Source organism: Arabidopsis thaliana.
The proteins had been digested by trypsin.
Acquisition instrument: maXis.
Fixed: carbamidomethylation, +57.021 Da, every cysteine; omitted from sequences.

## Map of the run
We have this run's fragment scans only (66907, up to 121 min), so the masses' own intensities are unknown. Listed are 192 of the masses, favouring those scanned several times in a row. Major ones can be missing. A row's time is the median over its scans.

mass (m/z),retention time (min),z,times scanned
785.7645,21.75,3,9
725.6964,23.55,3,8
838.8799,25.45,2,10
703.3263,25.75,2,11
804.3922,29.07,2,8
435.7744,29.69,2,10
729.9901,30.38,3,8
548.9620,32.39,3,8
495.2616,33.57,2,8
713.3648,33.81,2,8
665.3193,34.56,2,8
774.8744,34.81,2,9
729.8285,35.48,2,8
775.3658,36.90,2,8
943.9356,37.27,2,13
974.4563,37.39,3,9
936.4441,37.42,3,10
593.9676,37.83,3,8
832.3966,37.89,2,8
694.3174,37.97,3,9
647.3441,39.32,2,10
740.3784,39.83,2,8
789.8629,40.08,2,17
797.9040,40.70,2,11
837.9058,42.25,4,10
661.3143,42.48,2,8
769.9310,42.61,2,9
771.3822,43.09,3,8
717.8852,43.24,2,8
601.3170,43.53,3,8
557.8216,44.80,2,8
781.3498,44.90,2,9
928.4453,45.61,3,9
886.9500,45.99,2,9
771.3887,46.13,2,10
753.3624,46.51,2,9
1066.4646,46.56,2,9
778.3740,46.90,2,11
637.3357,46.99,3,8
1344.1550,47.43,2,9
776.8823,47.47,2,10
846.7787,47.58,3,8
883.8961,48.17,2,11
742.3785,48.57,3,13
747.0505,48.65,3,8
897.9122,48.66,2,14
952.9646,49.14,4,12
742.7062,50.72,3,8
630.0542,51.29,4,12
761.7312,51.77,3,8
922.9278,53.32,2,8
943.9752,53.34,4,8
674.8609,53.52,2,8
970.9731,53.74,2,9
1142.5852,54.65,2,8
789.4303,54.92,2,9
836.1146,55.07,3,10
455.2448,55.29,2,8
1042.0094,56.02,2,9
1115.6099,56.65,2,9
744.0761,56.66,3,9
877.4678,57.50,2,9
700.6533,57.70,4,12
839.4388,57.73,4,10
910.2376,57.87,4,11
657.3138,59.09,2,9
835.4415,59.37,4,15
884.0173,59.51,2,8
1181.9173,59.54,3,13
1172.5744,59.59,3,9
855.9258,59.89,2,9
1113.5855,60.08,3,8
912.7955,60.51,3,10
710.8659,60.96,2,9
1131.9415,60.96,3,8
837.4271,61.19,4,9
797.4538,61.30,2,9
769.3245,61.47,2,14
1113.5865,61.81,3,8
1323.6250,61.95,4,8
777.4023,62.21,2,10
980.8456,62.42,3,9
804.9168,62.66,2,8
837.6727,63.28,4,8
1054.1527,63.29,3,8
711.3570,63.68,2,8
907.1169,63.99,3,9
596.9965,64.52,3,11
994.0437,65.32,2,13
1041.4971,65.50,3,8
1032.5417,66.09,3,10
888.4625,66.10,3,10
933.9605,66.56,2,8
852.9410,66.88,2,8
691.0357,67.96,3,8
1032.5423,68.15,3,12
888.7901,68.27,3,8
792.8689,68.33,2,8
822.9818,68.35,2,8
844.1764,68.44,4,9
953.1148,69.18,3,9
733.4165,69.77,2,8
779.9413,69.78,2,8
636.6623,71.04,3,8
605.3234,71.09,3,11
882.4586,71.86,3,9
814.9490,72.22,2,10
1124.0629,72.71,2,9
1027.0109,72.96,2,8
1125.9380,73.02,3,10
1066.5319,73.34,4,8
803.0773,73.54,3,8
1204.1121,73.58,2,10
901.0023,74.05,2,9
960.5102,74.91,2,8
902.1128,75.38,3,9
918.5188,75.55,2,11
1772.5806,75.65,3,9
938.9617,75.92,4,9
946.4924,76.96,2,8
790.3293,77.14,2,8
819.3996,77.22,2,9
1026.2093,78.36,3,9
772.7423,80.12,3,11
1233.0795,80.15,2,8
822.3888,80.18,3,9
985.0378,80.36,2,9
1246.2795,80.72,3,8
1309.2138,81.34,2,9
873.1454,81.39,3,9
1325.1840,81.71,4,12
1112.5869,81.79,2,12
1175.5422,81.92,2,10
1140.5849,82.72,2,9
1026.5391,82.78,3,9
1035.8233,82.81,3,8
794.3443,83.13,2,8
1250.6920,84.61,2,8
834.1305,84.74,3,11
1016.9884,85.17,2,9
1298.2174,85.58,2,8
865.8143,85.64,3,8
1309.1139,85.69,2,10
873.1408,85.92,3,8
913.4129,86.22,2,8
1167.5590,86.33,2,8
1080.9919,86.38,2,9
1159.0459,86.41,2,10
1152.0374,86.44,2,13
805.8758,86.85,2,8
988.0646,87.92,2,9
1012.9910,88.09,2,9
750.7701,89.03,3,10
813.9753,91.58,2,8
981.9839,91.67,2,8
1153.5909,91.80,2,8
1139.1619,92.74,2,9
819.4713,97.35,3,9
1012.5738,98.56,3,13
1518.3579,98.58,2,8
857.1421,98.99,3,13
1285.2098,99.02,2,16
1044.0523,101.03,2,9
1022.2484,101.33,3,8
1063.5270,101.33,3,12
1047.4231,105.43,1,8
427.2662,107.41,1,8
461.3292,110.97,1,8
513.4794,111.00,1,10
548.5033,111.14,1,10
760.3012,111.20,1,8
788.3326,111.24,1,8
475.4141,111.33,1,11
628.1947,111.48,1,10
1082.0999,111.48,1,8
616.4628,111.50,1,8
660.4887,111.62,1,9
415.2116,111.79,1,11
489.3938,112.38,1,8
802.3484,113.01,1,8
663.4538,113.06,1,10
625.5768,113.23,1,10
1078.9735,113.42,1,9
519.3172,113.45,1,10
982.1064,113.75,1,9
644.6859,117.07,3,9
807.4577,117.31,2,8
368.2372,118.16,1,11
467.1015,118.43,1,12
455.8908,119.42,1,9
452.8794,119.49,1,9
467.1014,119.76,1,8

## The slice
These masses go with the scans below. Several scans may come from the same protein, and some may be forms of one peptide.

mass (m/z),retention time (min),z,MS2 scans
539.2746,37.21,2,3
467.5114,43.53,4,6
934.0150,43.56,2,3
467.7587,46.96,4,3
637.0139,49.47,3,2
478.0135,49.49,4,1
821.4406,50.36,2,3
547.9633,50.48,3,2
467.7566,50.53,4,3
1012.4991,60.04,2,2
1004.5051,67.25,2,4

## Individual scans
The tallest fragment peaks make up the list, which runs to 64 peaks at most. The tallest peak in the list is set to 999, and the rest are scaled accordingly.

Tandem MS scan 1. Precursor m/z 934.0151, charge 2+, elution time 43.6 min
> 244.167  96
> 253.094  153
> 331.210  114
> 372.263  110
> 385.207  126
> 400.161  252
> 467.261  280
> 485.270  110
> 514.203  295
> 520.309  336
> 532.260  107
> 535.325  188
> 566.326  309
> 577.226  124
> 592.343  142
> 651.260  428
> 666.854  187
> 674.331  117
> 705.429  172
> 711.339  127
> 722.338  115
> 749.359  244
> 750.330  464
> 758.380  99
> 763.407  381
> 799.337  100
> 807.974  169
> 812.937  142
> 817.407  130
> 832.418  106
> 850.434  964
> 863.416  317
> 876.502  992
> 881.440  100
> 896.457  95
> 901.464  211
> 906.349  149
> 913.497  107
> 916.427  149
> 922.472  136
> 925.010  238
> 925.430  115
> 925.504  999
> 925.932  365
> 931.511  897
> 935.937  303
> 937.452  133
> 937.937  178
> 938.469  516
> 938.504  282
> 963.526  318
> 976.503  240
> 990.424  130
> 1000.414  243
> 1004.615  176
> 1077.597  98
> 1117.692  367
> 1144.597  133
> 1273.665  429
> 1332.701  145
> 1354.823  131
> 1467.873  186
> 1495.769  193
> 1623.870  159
Explained peaks: 244.167 is y2 +PK, 372.263 is y3 +K, 535.325 is y4 +Y, 592.343 is y5 +G, 705.429 is y6 +L, 1004.615 is y9 +LSV, 1117.692 is y10 +I, 1467.873 is y13 +NHV, 807.974 is y14(2+) +F, 876.502 is y15(2+) +H, 253.094 is b2 +DH, 400.161 is b3 +F, 514.203 is b4 +N, 651.260 is b5 +H, 750.330 is b6 +V, 863.416 is b7 +I, 976.503 is b8 +L, 532.260 is b9(2+) +S, 1332.701 is b12 +VLG, 666.854 is b12(2+), 1495.769 is b13 +Y, 1623.870 is b14 +K, 1144.597 is b10-H2O, 722.338 is a6, 925.010 is parent-H2O(2+), 925.504 is parent-NH3(2+)
Sequences that fit:
1. DHFNHVILSVLGYKPK [99%]
Source protein: Eukaryotic translation initiation factor 3 subunit D (TIF3D1, P56820)

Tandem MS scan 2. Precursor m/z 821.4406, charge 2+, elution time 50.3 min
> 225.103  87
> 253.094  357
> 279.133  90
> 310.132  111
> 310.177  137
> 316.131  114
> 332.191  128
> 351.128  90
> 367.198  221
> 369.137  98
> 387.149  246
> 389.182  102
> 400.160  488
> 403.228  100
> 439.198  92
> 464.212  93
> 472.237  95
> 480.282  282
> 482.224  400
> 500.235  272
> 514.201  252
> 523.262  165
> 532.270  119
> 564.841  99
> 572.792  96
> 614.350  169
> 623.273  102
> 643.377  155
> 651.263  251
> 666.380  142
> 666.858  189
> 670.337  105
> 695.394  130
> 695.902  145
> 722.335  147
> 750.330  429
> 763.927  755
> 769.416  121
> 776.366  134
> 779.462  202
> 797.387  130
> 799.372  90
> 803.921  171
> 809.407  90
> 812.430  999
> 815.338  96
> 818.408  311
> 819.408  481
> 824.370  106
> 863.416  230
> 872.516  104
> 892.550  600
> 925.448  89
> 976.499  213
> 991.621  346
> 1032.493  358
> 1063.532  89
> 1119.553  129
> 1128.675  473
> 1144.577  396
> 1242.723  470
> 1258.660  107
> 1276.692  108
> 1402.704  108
Against scan 1, this peptide measures about 225.15 Da lighter. The peaks in common include scan 1's b3, b4, b5, b6, b7, b8, b9(2+) and b12(2+). Moved by the same mass: that scan's y4 to 310.177 (y2 here), y5 to 367.198 (y3 here), y6 to 480.282 (y4 here), y9 to 779.462 (y7 here), y10 to 892.550 (y8 here).
Explained peaks: 310.177 is y2 +YK, 367.198 is y3 +G, 480.282 is y4 +L, 666.380 is y6 +SV, 779.462 is y7 +L, 892.550 is y8 +I, 991.621 is y9 +V, 1128.675 is y10 +H, 564.841 is y10(2+), 1242.723 is y11 +N, 695.394 is y12(2+) +F, 763.927 is y13(2+) +H, 253.094 is b2 +DH, 400.160 is b3 +F, 514.201 is b4 +N, 651.263 is b5 +H, 750.330 is b6 +V, 863.416 is b7 +I, 976.499 is b8 +L, 1063.532 is b9 +S, 532.270 is b9(2+), 666.858 is b12(2+) +VLG, 523.262 is b9-H2O(2+), 1144.577 is b10-H2O, 572.792 is b10-H2O(2+), 1258.660 is b11-NH3, 722.335 is a6, 812.430 is parent-H2O(2+)
Sequences that fit:
1. DHFNHVILSVLGYK [99%]
Source protein: Eukaryotic translation initiation factor 3 subunit D (TIF3D1, P56820)

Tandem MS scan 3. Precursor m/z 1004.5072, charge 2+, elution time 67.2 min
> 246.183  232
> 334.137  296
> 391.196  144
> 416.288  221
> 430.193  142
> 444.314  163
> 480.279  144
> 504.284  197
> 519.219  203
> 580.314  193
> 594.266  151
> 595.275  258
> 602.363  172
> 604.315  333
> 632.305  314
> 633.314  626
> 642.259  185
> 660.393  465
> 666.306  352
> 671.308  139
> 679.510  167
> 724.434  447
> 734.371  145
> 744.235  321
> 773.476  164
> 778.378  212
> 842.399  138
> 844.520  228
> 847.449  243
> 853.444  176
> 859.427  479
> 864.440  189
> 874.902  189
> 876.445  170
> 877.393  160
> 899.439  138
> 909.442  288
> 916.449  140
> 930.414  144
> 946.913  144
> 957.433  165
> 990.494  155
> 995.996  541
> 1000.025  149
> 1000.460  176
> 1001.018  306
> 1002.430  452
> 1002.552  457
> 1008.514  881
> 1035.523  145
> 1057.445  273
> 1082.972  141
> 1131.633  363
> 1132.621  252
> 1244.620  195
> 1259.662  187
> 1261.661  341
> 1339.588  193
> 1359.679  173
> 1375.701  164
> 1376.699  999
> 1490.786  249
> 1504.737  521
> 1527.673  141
Explained peaks: 246.183 is y2 +VK, 416.288 is y4 +GI, 602.363 is y5 +W, 847.449 is y7 +NM, 1035.523 is y9 +TS, 1376.699 is y12 +NLN, 334.137 is b3 +DFA, 519.219 is b5 +GQ, 632.305 is b6 +I, 859.427 is b8 +NL, 1359.679 is y12-NH3, 864.440 is y16-H2O(2+), 842.399 is b8-NH3, 995.996 is parent-NH3(2+)
Sequences that fit:
1. DFAGQINLNTSNMWGIVK [90%]
Source protein: Eukaryotic translation initiation factor 3 subunit D (TIF3D1, P56820)

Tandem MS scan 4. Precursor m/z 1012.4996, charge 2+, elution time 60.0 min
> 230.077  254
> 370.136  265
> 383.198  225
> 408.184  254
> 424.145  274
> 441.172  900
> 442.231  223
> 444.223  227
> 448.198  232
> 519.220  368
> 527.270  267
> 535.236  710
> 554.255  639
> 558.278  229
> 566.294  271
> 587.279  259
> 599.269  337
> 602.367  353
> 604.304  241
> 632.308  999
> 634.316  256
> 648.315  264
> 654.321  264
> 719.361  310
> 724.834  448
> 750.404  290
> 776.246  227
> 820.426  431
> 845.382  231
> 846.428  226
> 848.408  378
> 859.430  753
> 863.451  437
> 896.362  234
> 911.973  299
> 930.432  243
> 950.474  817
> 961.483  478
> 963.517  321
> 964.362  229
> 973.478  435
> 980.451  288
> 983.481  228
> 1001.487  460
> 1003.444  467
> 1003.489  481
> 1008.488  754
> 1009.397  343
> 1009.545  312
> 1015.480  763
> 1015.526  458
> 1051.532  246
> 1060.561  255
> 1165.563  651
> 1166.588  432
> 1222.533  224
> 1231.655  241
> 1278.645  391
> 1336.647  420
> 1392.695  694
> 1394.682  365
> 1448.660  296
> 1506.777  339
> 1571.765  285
Compared with scan 3, this peptide measures about 15.98 Da heavier. Shared peaks include scan 3's b5, b6, b8 and y5. Shifted by that mass: that scan's y7 to 863.451, y9 to 1051.532, y12 to 1392.695.
Explained peaks: 602.367 is y5, 863.451 is y7 +NM[Oxidation], 950.474 is y8 +S, 1051.532 is y9 +T, 1165.563 is y10 +N, 1278.645 is y11 +L, 1392.695 is y12 +N, 519.220 is b5, 632.308 is b6 +I, 859.430 is b8 +NL, 973.478 is b9 +N, 846.428 is y7-NH3, 1003.489 is parent-H2O(2+)
Sequences that fit:
1. DFAGQINLNTSNM[Oxidation]WGIVK [90%]
Source protein: Eukaryotic translation initiation factor 3 subunit D (TIF3D1, P56820)

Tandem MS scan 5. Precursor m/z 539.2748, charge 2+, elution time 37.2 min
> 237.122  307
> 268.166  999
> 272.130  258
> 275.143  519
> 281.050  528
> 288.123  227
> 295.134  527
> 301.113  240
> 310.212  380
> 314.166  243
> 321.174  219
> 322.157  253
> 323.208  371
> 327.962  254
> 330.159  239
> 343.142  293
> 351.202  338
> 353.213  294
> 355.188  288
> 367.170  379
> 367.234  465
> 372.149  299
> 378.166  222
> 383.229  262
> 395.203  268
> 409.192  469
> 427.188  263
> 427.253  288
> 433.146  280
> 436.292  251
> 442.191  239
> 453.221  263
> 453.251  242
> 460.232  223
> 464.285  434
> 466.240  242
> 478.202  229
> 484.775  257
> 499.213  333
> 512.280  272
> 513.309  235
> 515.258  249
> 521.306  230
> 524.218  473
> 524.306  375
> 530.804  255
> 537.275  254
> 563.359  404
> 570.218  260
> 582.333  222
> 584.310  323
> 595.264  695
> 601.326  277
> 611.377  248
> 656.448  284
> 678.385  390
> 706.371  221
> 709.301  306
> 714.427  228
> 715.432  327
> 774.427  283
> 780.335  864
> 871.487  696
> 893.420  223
Explained peaks: 409.192 is y3 +MMK, 524.218 is y4 +D, 709.301 is y6 +NA, 780.335 is y7 +A, 893.420 is y8 +L
Sequences that fit:
1. ALLANADMMK [90%]
Source protein: Eukaryotic translation initiation factor 3 subunit D (TIF3D1, P56820)

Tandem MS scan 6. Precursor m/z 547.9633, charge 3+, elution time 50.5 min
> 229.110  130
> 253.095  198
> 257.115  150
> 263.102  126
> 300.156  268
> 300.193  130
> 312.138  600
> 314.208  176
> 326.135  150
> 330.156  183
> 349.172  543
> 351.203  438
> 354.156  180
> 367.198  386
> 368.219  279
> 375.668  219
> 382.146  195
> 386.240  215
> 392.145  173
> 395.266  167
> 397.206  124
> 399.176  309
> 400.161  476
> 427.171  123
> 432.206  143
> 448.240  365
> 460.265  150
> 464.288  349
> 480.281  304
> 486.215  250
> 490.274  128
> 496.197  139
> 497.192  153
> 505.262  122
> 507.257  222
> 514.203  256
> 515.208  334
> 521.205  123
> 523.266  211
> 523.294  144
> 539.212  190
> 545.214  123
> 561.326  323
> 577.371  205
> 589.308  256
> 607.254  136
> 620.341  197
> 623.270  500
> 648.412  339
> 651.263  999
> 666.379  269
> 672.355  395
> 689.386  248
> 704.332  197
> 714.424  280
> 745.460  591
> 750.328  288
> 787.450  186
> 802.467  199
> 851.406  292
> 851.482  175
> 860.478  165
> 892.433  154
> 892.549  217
The same neutral mass as scan 2, at another charge and at about the same time. The peaks in common include that scan's b3, b4, b5, b6, y3, y4, y6 and y8.
Explained peaks: 367.198 is y3 +GYK, 480.281 is y4 +L, 666.379 is y6 +SV, 892.549 is y8 +IL, 253.095 is b2 +DH, 400.161 is b3 +F, 514.203 is b4 +N, 651.263 is b5 +H, 326.135 is b5(2+), 750.328 is b6 +V, 375.668 is b6(2+), 432.206 is b7(2+) +I, 382.146 is b3-H2O, 496.197 is b4-H2O, 523.266 is b9-H2O(2+), 623.270 is a5, 300.193 is int LSV, 314.208 is int ILS, 399.176 is int HFN
Sequences that fit:
1. DHFNHVILSVLGYK [99%]
Source protein: Eukaryotic translation initiation factor 3 subunit D (TIF3D1, P56820)

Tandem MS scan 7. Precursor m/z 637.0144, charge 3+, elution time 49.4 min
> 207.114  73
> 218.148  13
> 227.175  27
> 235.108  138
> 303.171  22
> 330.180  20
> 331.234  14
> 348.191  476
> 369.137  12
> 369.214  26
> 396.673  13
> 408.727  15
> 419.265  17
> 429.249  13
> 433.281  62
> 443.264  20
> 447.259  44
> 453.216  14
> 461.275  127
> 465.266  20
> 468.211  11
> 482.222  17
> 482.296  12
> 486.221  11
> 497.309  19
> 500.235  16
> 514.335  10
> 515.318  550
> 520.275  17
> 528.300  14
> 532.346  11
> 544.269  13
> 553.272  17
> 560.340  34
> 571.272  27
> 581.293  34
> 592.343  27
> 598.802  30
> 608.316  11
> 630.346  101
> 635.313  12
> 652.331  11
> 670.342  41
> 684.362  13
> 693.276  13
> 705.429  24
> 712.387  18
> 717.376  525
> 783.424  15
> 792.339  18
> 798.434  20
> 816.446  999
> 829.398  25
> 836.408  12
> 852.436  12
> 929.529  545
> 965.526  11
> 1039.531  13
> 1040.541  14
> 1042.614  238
Explained peaks: none
Sequences that fit: no peptide assigned

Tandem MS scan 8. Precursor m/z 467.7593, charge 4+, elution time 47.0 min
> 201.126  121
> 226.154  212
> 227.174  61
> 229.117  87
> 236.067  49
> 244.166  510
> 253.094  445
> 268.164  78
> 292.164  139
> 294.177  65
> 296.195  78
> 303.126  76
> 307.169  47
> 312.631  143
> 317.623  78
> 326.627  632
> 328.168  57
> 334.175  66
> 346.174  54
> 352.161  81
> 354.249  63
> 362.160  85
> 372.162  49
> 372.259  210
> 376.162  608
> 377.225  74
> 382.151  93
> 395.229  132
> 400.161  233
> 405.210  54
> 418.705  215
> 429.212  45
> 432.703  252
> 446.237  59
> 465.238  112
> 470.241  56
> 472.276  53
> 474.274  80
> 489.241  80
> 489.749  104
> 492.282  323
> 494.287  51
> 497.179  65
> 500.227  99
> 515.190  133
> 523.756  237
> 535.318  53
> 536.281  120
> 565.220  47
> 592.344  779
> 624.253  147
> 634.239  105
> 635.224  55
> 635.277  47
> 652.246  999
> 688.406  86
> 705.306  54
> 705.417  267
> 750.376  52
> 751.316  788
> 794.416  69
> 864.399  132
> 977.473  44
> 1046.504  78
Against scan 1, the neutral mass is about 0.99 Da heavier. Shared peaks include scan 1's b2, b3, y2, y3, y4, y5 and y6. Shifted by that mass: scan 1's b4 to 515.190, b5 to 652.246, b6 to 751.316, b7 to 864.399.
Explained peaks: 244.166 is y2 +PK, 372.259 is y3 +K, 535.318 is y4 +Y, 268.164 is y4(2+), 592.344 is y5 +G, 705.417 is y6 +L, 253.094 is b2 +DH, 400.161 is b3 +F, 515.190 is b4 +N[Deamidated], 652.246 is b5 +H, 326.627 is b5(2+), 751.316 is b6 +V, 376.162 is b6(2+), 864.399 is b7 +I, 432.703 is b7(2+), 977.473 is b8 +L, 489.241 is b8(2+), 226.154 is y2-H2O, 354.249 is y3-H2O, 688.406 is y6-NH3, 382.151 is b3-H2O, 497.179 is b4-H2O, 634.239 is b5-H2O, 635.224 is b5-NH3, 317.623 is b5-H2O(2+), 1046.504 is b9-H2O, 523.756 is b9-H2O(2+), 372.162 is a3, 624.253 is a5, 227.174 is int IL, 292.164 is int YK, 334.175 is int LGY, 352.161 is int N[Deamidated]HV, 446.237 is int GYKP
Sequences that fit:
1. DHFN[Deamidated]HVILSVLGYKPK [98%]
Source protein: Eukaryotic translation initiation factor 3 subunit D (TIF3D1, P56820)

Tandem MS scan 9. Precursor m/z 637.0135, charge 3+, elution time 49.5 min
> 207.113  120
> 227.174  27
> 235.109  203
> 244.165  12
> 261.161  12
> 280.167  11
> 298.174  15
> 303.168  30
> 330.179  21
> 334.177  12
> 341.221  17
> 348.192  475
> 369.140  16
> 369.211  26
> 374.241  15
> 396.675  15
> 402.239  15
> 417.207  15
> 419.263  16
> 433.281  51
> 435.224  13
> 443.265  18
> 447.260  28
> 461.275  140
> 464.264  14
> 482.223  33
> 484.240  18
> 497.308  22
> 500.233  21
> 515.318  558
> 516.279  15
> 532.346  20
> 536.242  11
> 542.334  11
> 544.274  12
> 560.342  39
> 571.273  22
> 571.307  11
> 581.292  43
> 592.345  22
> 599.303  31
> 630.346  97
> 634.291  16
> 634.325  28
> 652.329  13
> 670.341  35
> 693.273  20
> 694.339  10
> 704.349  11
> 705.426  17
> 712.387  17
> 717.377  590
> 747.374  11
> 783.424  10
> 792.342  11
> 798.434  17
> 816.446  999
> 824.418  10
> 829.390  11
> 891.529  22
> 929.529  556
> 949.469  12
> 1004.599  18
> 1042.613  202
Explained peaks: none
Sequences that fit: unknown

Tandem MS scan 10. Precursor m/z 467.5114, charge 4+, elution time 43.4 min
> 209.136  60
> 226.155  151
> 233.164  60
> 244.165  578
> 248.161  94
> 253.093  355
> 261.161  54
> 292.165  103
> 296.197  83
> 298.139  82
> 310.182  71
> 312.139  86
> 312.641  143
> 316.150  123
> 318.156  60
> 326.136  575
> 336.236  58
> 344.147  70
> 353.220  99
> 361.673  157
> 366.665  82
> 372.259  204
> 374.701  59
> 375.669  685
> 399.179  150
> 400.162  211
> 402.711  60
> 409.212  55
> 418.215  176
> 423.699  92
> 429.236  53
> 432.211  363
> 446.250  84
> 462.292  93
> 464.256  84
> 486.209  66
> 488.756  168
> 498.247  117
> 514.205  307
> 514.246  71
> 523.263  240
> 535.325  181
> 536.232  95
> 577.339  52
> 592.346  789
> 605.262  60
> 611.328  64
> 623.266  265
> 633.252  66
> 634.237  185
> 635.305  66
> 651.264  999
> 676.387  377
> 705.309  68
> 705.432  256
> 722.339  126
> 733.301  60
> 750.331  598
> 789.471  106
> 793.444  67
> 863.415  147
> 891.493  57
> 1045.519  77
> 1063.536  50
The same neutral mass as scan 1, in a different charge state and at about the same time. The peaks in common include that scan's b5, b6, b7, y2, y3, y4, y5 and y6.
Explained peaks: 244.165 is y2 +PK, 372.259 is y3 +K, 535.325 is y4 +Y, 592.346 is y5 +G, 705.432 is y6 +L, 353.220 is y6(2+), 253.093 is b2 +DH, 400.162 is b3 +F, 514.205 is b4 +N, 651.264 is b5 +H, 326.136 is b5(2+), 750.331 is b6 +V, 375.669 is b6(2+), 863.415 is b7 +I, 432.211 is b7(2+), 488.756 is b8(2+) +L, 1063.536 is b9 +S, 226.155 is y2-H2O, 633.252 is b5-H2O, 634.237 is b5-NH3, 733.301 is b6-NH3, 366.665 is b6-H2O(2+), 423.699 is b7-NH3(2+), 1045.519 is b9-H2O, 523.263 is b9-H2O(2+), 486.209 is a4, 623.266 is a5, 722.339 is a6, 292.165 is int YK, 399.179 is int HFN, 498.247 is int FNHV
Sequences that fit:
1. DHFNHVILSVLGYKPK [99%]
Source protein: Eukaryotic translation initiation factor 3 subunit D (TIF3D1, P56820)

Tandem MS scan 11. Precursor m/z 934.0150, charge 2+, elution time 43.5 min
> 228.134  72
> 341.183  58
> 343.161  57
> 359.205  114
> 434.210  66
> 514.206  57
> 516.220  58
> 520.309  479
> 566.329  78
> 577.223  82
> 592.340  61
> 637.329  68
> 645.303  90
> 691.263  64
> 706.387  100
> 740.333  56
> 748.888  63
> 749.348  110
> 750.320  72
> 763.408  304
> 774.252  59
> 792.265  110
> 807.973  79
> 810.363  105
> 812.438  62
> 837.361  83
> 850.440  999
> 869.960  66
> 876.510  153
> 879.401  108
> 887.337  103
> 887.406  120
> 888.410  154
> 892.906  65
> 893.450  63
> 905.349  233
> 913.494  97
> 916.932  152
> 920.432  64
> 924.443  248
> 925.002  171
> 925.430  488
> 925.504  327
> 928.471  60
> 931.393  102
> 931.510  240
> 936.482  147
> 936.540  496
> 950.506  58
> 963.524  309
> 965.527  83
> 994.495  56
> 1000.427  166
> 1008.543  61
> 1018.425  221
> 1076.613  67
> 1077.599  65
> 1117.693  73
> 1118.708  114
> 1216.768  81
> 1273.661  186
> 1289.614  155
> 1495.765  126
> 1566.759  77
The same precursor as scan 1 and at about the same time. Recurring here: scan 1's b4, b6, b13, y5, y10, y14(2+) and y15(2+).
Explained peaks: 592.340 is y5, 1117.693 is y10, 1216.768 is y11 +V, 807.973 is y14(2+) +FNH, 876.510 is y15(2+) +H, 514.206 is b4, 750.320 is b6 +HV, 1495.765 is b13, 812.438 is b14(2+) +K, 925.002 is parent-H2O(2+), 925.504 is parent-NH3(2+)
Sequences that fit:
1. DHFNHVILSVLGYKPK [90%]
Source protein: Eukaryotic translation initiation factor 3 subunit D (TIF3D1, P56820)

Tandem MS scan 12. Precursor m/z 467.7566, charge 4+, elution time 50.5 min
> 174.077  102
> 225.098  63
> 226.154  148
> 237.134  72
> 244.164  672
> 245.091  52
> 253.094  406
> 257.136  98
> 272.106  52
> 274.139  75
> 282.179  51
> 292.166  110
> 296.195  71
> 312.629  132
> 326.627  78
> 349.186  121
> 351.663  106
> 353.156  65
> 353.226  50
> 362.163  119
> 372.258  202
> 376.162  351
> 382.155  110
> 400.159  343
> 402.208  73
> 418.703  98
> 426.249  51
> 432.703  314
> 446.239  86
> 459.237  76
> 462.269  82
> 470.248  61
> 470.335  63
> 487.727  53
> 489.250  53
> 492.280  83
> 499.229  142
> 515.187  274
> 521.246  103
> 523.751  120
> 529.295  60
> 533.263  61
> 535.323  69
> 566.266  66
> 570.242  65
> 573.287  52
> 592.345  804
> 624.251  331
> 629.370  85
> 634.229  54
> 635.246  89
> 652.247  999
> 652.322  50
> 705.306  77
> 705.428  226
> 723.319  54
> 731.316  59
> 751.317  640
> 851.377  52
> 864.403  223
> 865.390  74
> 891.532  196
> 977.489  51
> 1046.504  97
The same precursor as scan 8, but 4 min later. Recurring here: scan 8's b7(2+), b8, b8(2+), y2, y3, y4, y5 and y6.
Explained peaks: 244.164 is y2 +PK, 372.258 is y3 +K, 535.323 is y4 +Y, 592.345 is y5 +G, 705.428 is y6 +L, 891.532 is y8 +SV, 253.094 is b2 +DH, 400.159 is b3 +F, 515.187 is b4 +N[Deamidated], 652.247 is b5 +H, 326.627 is b5(2+), 751.317 is b6 +V, 376.162 is b6(2+), 864.403 is b7 +I, 432.703 is b7(2+), 977.489 is b8 +L, 489.250 is b8(2+), 226.154 is y2-H2O, 382.155 is b3-H2O, 634.229 is b5-H2O, 1046.504 is b9-H2O, 523.751 is b9-H2O(2+), 573.287 is b10-H2O(2+), 225.098 is a2, 624.251 is a5, 723.319 is a6, 237.134 is int HV, 292.166 is int YK, 349.186 is int GYK, 446.239 is int GYKP, 462.269 is int LGYK, 499.229 is int FN[Deamidated]HV
Sequences that fit:
1. DHFN[Deamidated]HVILSVLGYKPK [99%]
Source protein: Eukaryotic translation initiation factor 3 subunit D (TIF3D1, P56820)

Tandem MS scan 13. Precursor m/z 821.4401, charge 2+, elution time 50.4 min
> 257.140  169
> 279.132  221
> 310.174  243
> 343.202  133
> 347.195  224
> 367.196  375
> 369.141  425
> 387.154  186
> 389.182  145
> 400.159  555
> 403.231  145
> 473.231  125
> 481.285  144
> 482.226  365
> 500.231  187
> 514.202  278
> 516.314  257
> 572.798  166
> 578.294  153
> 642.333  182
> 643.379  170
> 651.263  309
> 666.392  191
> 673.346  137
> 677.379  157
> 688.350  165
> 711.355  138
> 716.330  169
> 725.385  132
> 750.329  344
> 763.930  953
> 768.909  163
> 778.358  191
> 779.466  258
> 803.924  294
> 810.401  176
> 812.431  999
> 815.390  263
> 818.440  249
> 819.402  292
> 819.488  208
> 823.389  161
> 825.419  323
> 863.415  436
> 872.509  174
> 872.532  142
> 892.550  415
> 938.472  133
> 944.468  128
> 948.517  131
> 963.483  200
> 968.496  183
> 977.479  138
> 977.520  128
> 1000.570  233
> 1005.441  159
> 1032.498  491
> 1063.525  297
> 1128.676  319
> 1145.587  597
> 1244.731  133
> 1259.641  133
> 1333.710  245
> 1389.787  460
Same precursor as scan 2 and at about the same time. Shared peaks include that scan's b7, b9, y2, y3, y7, y8, y10 and y13(2+).
Explained peaks: 310.174 is y2 +YK, 367.196 is y3 +G, 779.466 is y7, 892.550 is y8 +I, 1128.676 is y10 +HV, 1389.787 is y12 +FN, 763.930 is y13(2+) +H, 400.159 is b3 +DHF, 514.202 is b4 +N, 651.263 is b5 +H, 750.329 is b6 +V, 863.415 is b7 +I, 1063.525 is b9 +LS, 572.798 is b10-H2O(2+), 812.431 is parent-H2O(2+)
Sequences that fit:
1. DHFNHVILSVLGYK [99%]
Source protein: Eukaryotic translation initiation factor 3 subunit D (TIF3D1, P56820)

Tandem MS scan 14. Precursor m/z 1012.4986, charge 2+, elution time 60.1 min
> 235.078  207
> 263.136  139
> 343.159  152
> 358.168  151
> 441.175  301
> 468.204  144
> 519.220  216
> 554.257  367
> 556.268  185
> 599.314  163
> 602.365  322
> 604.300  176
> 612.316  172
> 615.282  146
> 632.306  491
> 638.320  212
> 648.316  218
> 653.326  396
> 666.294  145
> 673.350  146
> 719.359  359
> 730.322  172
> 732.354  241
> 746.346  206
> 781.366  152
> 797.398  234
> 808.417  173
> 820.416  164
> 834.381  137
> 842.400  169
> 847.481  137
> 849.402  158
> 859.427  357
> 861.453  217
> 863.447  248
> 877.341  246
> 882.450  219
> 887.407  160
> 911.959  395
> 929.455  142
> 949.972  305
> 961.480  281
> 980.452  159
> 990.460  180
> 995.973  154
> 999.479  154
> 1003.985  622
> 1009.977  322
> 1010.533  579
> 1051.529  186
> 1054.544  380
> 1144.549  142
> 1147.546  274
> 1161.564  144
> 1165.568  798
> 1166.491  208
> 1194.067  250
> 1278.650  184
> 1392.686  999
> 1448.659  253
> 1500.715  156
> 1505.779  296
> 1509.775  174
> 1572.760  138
The same precursor as scan 4 and at about the same time. The peaks in common include scan 4's b6, b8, y5, y7, y9, y10, y11 and y12.
Explained peaks: 602.365 is y5, 863.447 is y7 +NM[Oxidation], 1051.529 is y9 +TS, 1165.568 is y10 +N, 1278.650 is y11 +L, 1392.686 is y12 +N, 1505.779 is y13 +I, 519.220 is b5, 632.306 is b6 +I, 746.346 is b7 +N, 859.427 is b8 +L, 1161.564 is b11 +NTS, 1147.546 is y10-H2O, 808.417 is y14-H2O(2+), 615.282 is b6-NH3, 842.400 is b8-NH3, 1003.985 is parent-NH3(2+)
Sequences that fit:
1. DFAGQINLNTSNM[Oxidation]WGIVK [90%]
Source protein: Eukaryotic translation initiation factor 3 subunit D (TIF3D1, P56820)

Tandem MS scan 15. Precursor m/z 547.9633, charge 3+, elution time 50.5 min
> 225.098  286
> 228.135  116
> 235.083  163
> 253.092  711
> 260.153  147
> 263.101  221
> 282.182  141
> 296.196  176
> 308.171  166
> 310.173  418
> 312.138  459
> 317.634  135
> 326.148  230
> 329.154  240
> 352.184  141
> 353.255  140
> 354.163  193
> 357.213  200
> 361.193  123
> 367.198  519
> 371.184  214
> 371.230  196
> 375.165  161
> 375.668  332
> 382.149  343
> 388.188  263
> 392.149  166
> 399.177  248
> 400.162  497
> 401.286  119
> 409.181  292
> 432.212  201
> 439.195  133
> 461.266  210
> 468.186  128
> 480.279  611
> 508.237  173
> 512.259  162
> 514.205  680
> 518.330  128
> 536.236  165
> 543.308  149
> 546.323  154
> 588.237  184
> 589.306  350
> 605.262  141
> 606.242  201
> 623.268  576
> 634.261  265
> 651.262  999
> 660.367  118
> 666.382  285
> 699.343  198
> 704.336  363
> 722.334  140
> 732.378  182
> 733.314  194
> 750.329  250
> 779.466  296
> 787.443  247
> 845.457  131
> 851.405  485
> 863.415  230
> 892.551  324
The same precursor as scan 6 and at about the same time. The peaks in common include that scan's b5, b6, b6(2+), b7(2+), y3, y4, y6 and y8.
Explained peaks: 310.173 is y2 +YK, 367.198 is y3 +G, 480.279 is y4 +L, 666.382 is y6 +SV, 779.466 is y7 +L, 892.551 is y8 +I, 253.092 is b2 +DH, 400.162 is b3 +F, 514.205 is b4 +N, 651.262 is b5 +H, 750.329 is b6 +V, 375.668 is b6(2+), 863.415 is b7 +I, 432.212 is b7(2+), 235.083 is b2-H2O, 382.149 is b3-H2O, 225.098 is a2, 623.268 is a5, 722.334 is a6, 357.213 is int SVLG, 399.177 is int HFN, 536.236 is int HFNH
Sequences that fit:
1. DHFNHVILSVLGYK [99%]
Source protein: Eukaryotic translation initiation factor 3 subunit D (TIF3D1, P56820)

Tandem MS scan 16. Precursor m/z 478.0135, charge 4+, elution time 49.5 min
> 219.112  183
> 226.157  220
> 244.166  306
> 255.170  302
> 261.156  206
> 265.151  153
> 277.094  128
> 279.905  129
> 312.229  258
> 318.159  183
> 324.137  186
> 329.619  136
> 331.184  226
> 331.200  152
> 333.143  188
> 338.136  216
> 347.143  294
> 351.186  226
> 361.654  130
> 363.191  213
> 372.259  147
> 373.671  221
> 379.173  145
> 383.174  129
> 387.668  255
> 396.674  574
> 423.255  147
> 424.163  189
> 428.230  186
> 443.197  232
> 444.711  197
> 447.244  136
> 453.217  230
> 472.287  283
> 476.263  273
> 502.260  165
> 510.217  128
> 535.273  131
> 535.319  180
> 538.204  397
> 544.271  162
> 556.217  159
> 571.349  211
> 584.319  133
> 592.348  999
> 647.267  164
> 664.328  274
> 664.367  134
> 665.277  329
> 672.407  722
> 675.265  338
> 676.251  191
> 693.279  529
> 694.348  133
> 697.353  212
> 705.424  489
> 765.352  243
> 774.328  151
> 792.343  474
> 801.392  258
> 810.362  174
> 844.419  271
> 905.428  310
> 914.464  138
Against scan 10, the neutral mass is about 42.01 Da heavier. Recurring here: scan 10's y2, y3, y4, y5 and y6. Moved by the same mass, divided by the ion's charge: that scan's b4 to 556.217, b5 to 693.279, b5(2+) to 347.143, b6 to 792.343, b6(2+) to 396.674.
Explained peaks: 244.166 is y2 +PK, 372.259 is y3 +K, 535.319 is y4 +Y, 592.348 is y5 +G, 705.424 is y6 +L, 556.217 is b4, 693.279 is b5 +H, 347.143 is b5(2+), 792.343 is b6 +V, 396.674 is b6(2+), 905.428 is b7 +I, 453.217 is b7(2+), 226.157 is y2-H2O, 277.094 is b2-H2O, 424.163 is b3-H2O, 538.204 is b4-H2O, 675.265 is b5-H2O, 676.251 is b5-NH3, 338.136 is b5-H2O(2+), 774.328 is b6-H2O, 387.668 is b6-H2O(2+), 444.711 is b7-NH3(2+), 544.271 is b9-H2O(2+), 665.277 is a5
Sequences that fit:
1. [Acetyl]-DHFNHVILSVLGYKPK [90%]
Source protein: Eukaryotic translation initiation factor 3 subunit D (TIF3D1, P56820)

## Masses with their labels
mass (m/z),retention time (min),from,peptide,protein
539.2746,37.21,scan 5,ALLANADMMK,TIF3D1
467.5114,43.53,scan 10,DHFNHVILSVLGYKPK,TIF3D1
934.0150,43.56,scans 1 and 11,DHFNHVILSVLGYKPK,TIF3D1
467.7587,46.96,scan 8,DHFN[Deamidated]HVILSVLGYKPK,TIF3D1
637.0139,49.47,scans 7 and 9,no label,-
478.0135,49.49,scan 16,[Acetyl]-DHFNHVILSVLGYKPK,TIF3D1
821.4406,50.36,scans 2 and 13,DHFNHVILSVLGYK,TIF3D1
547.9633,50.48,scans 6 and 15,DHFNHVILSVLGYK,TIF3D1
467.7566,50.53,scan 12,DHFN[Deamidated]HVILSVLGYKPK,TIF3D1
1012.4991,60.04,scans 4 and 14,DFAGQINLNTSNM[Oxidation]WGIVK,TIF3D1
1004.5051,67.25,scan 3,DFAGQINLNTSNMWGIVK,TIF3D1

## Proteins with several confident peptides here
- Scans 1, 2, 3, 4, 5, 6, 8, 10, 11, 12, 13, 14, 15 and 16: 4 peptides of Eukaryotic translation initiation factor 3 subunit D (TIF3D1, P56820). These scans cover residues 458-467 and 478-511 of its 591 residues.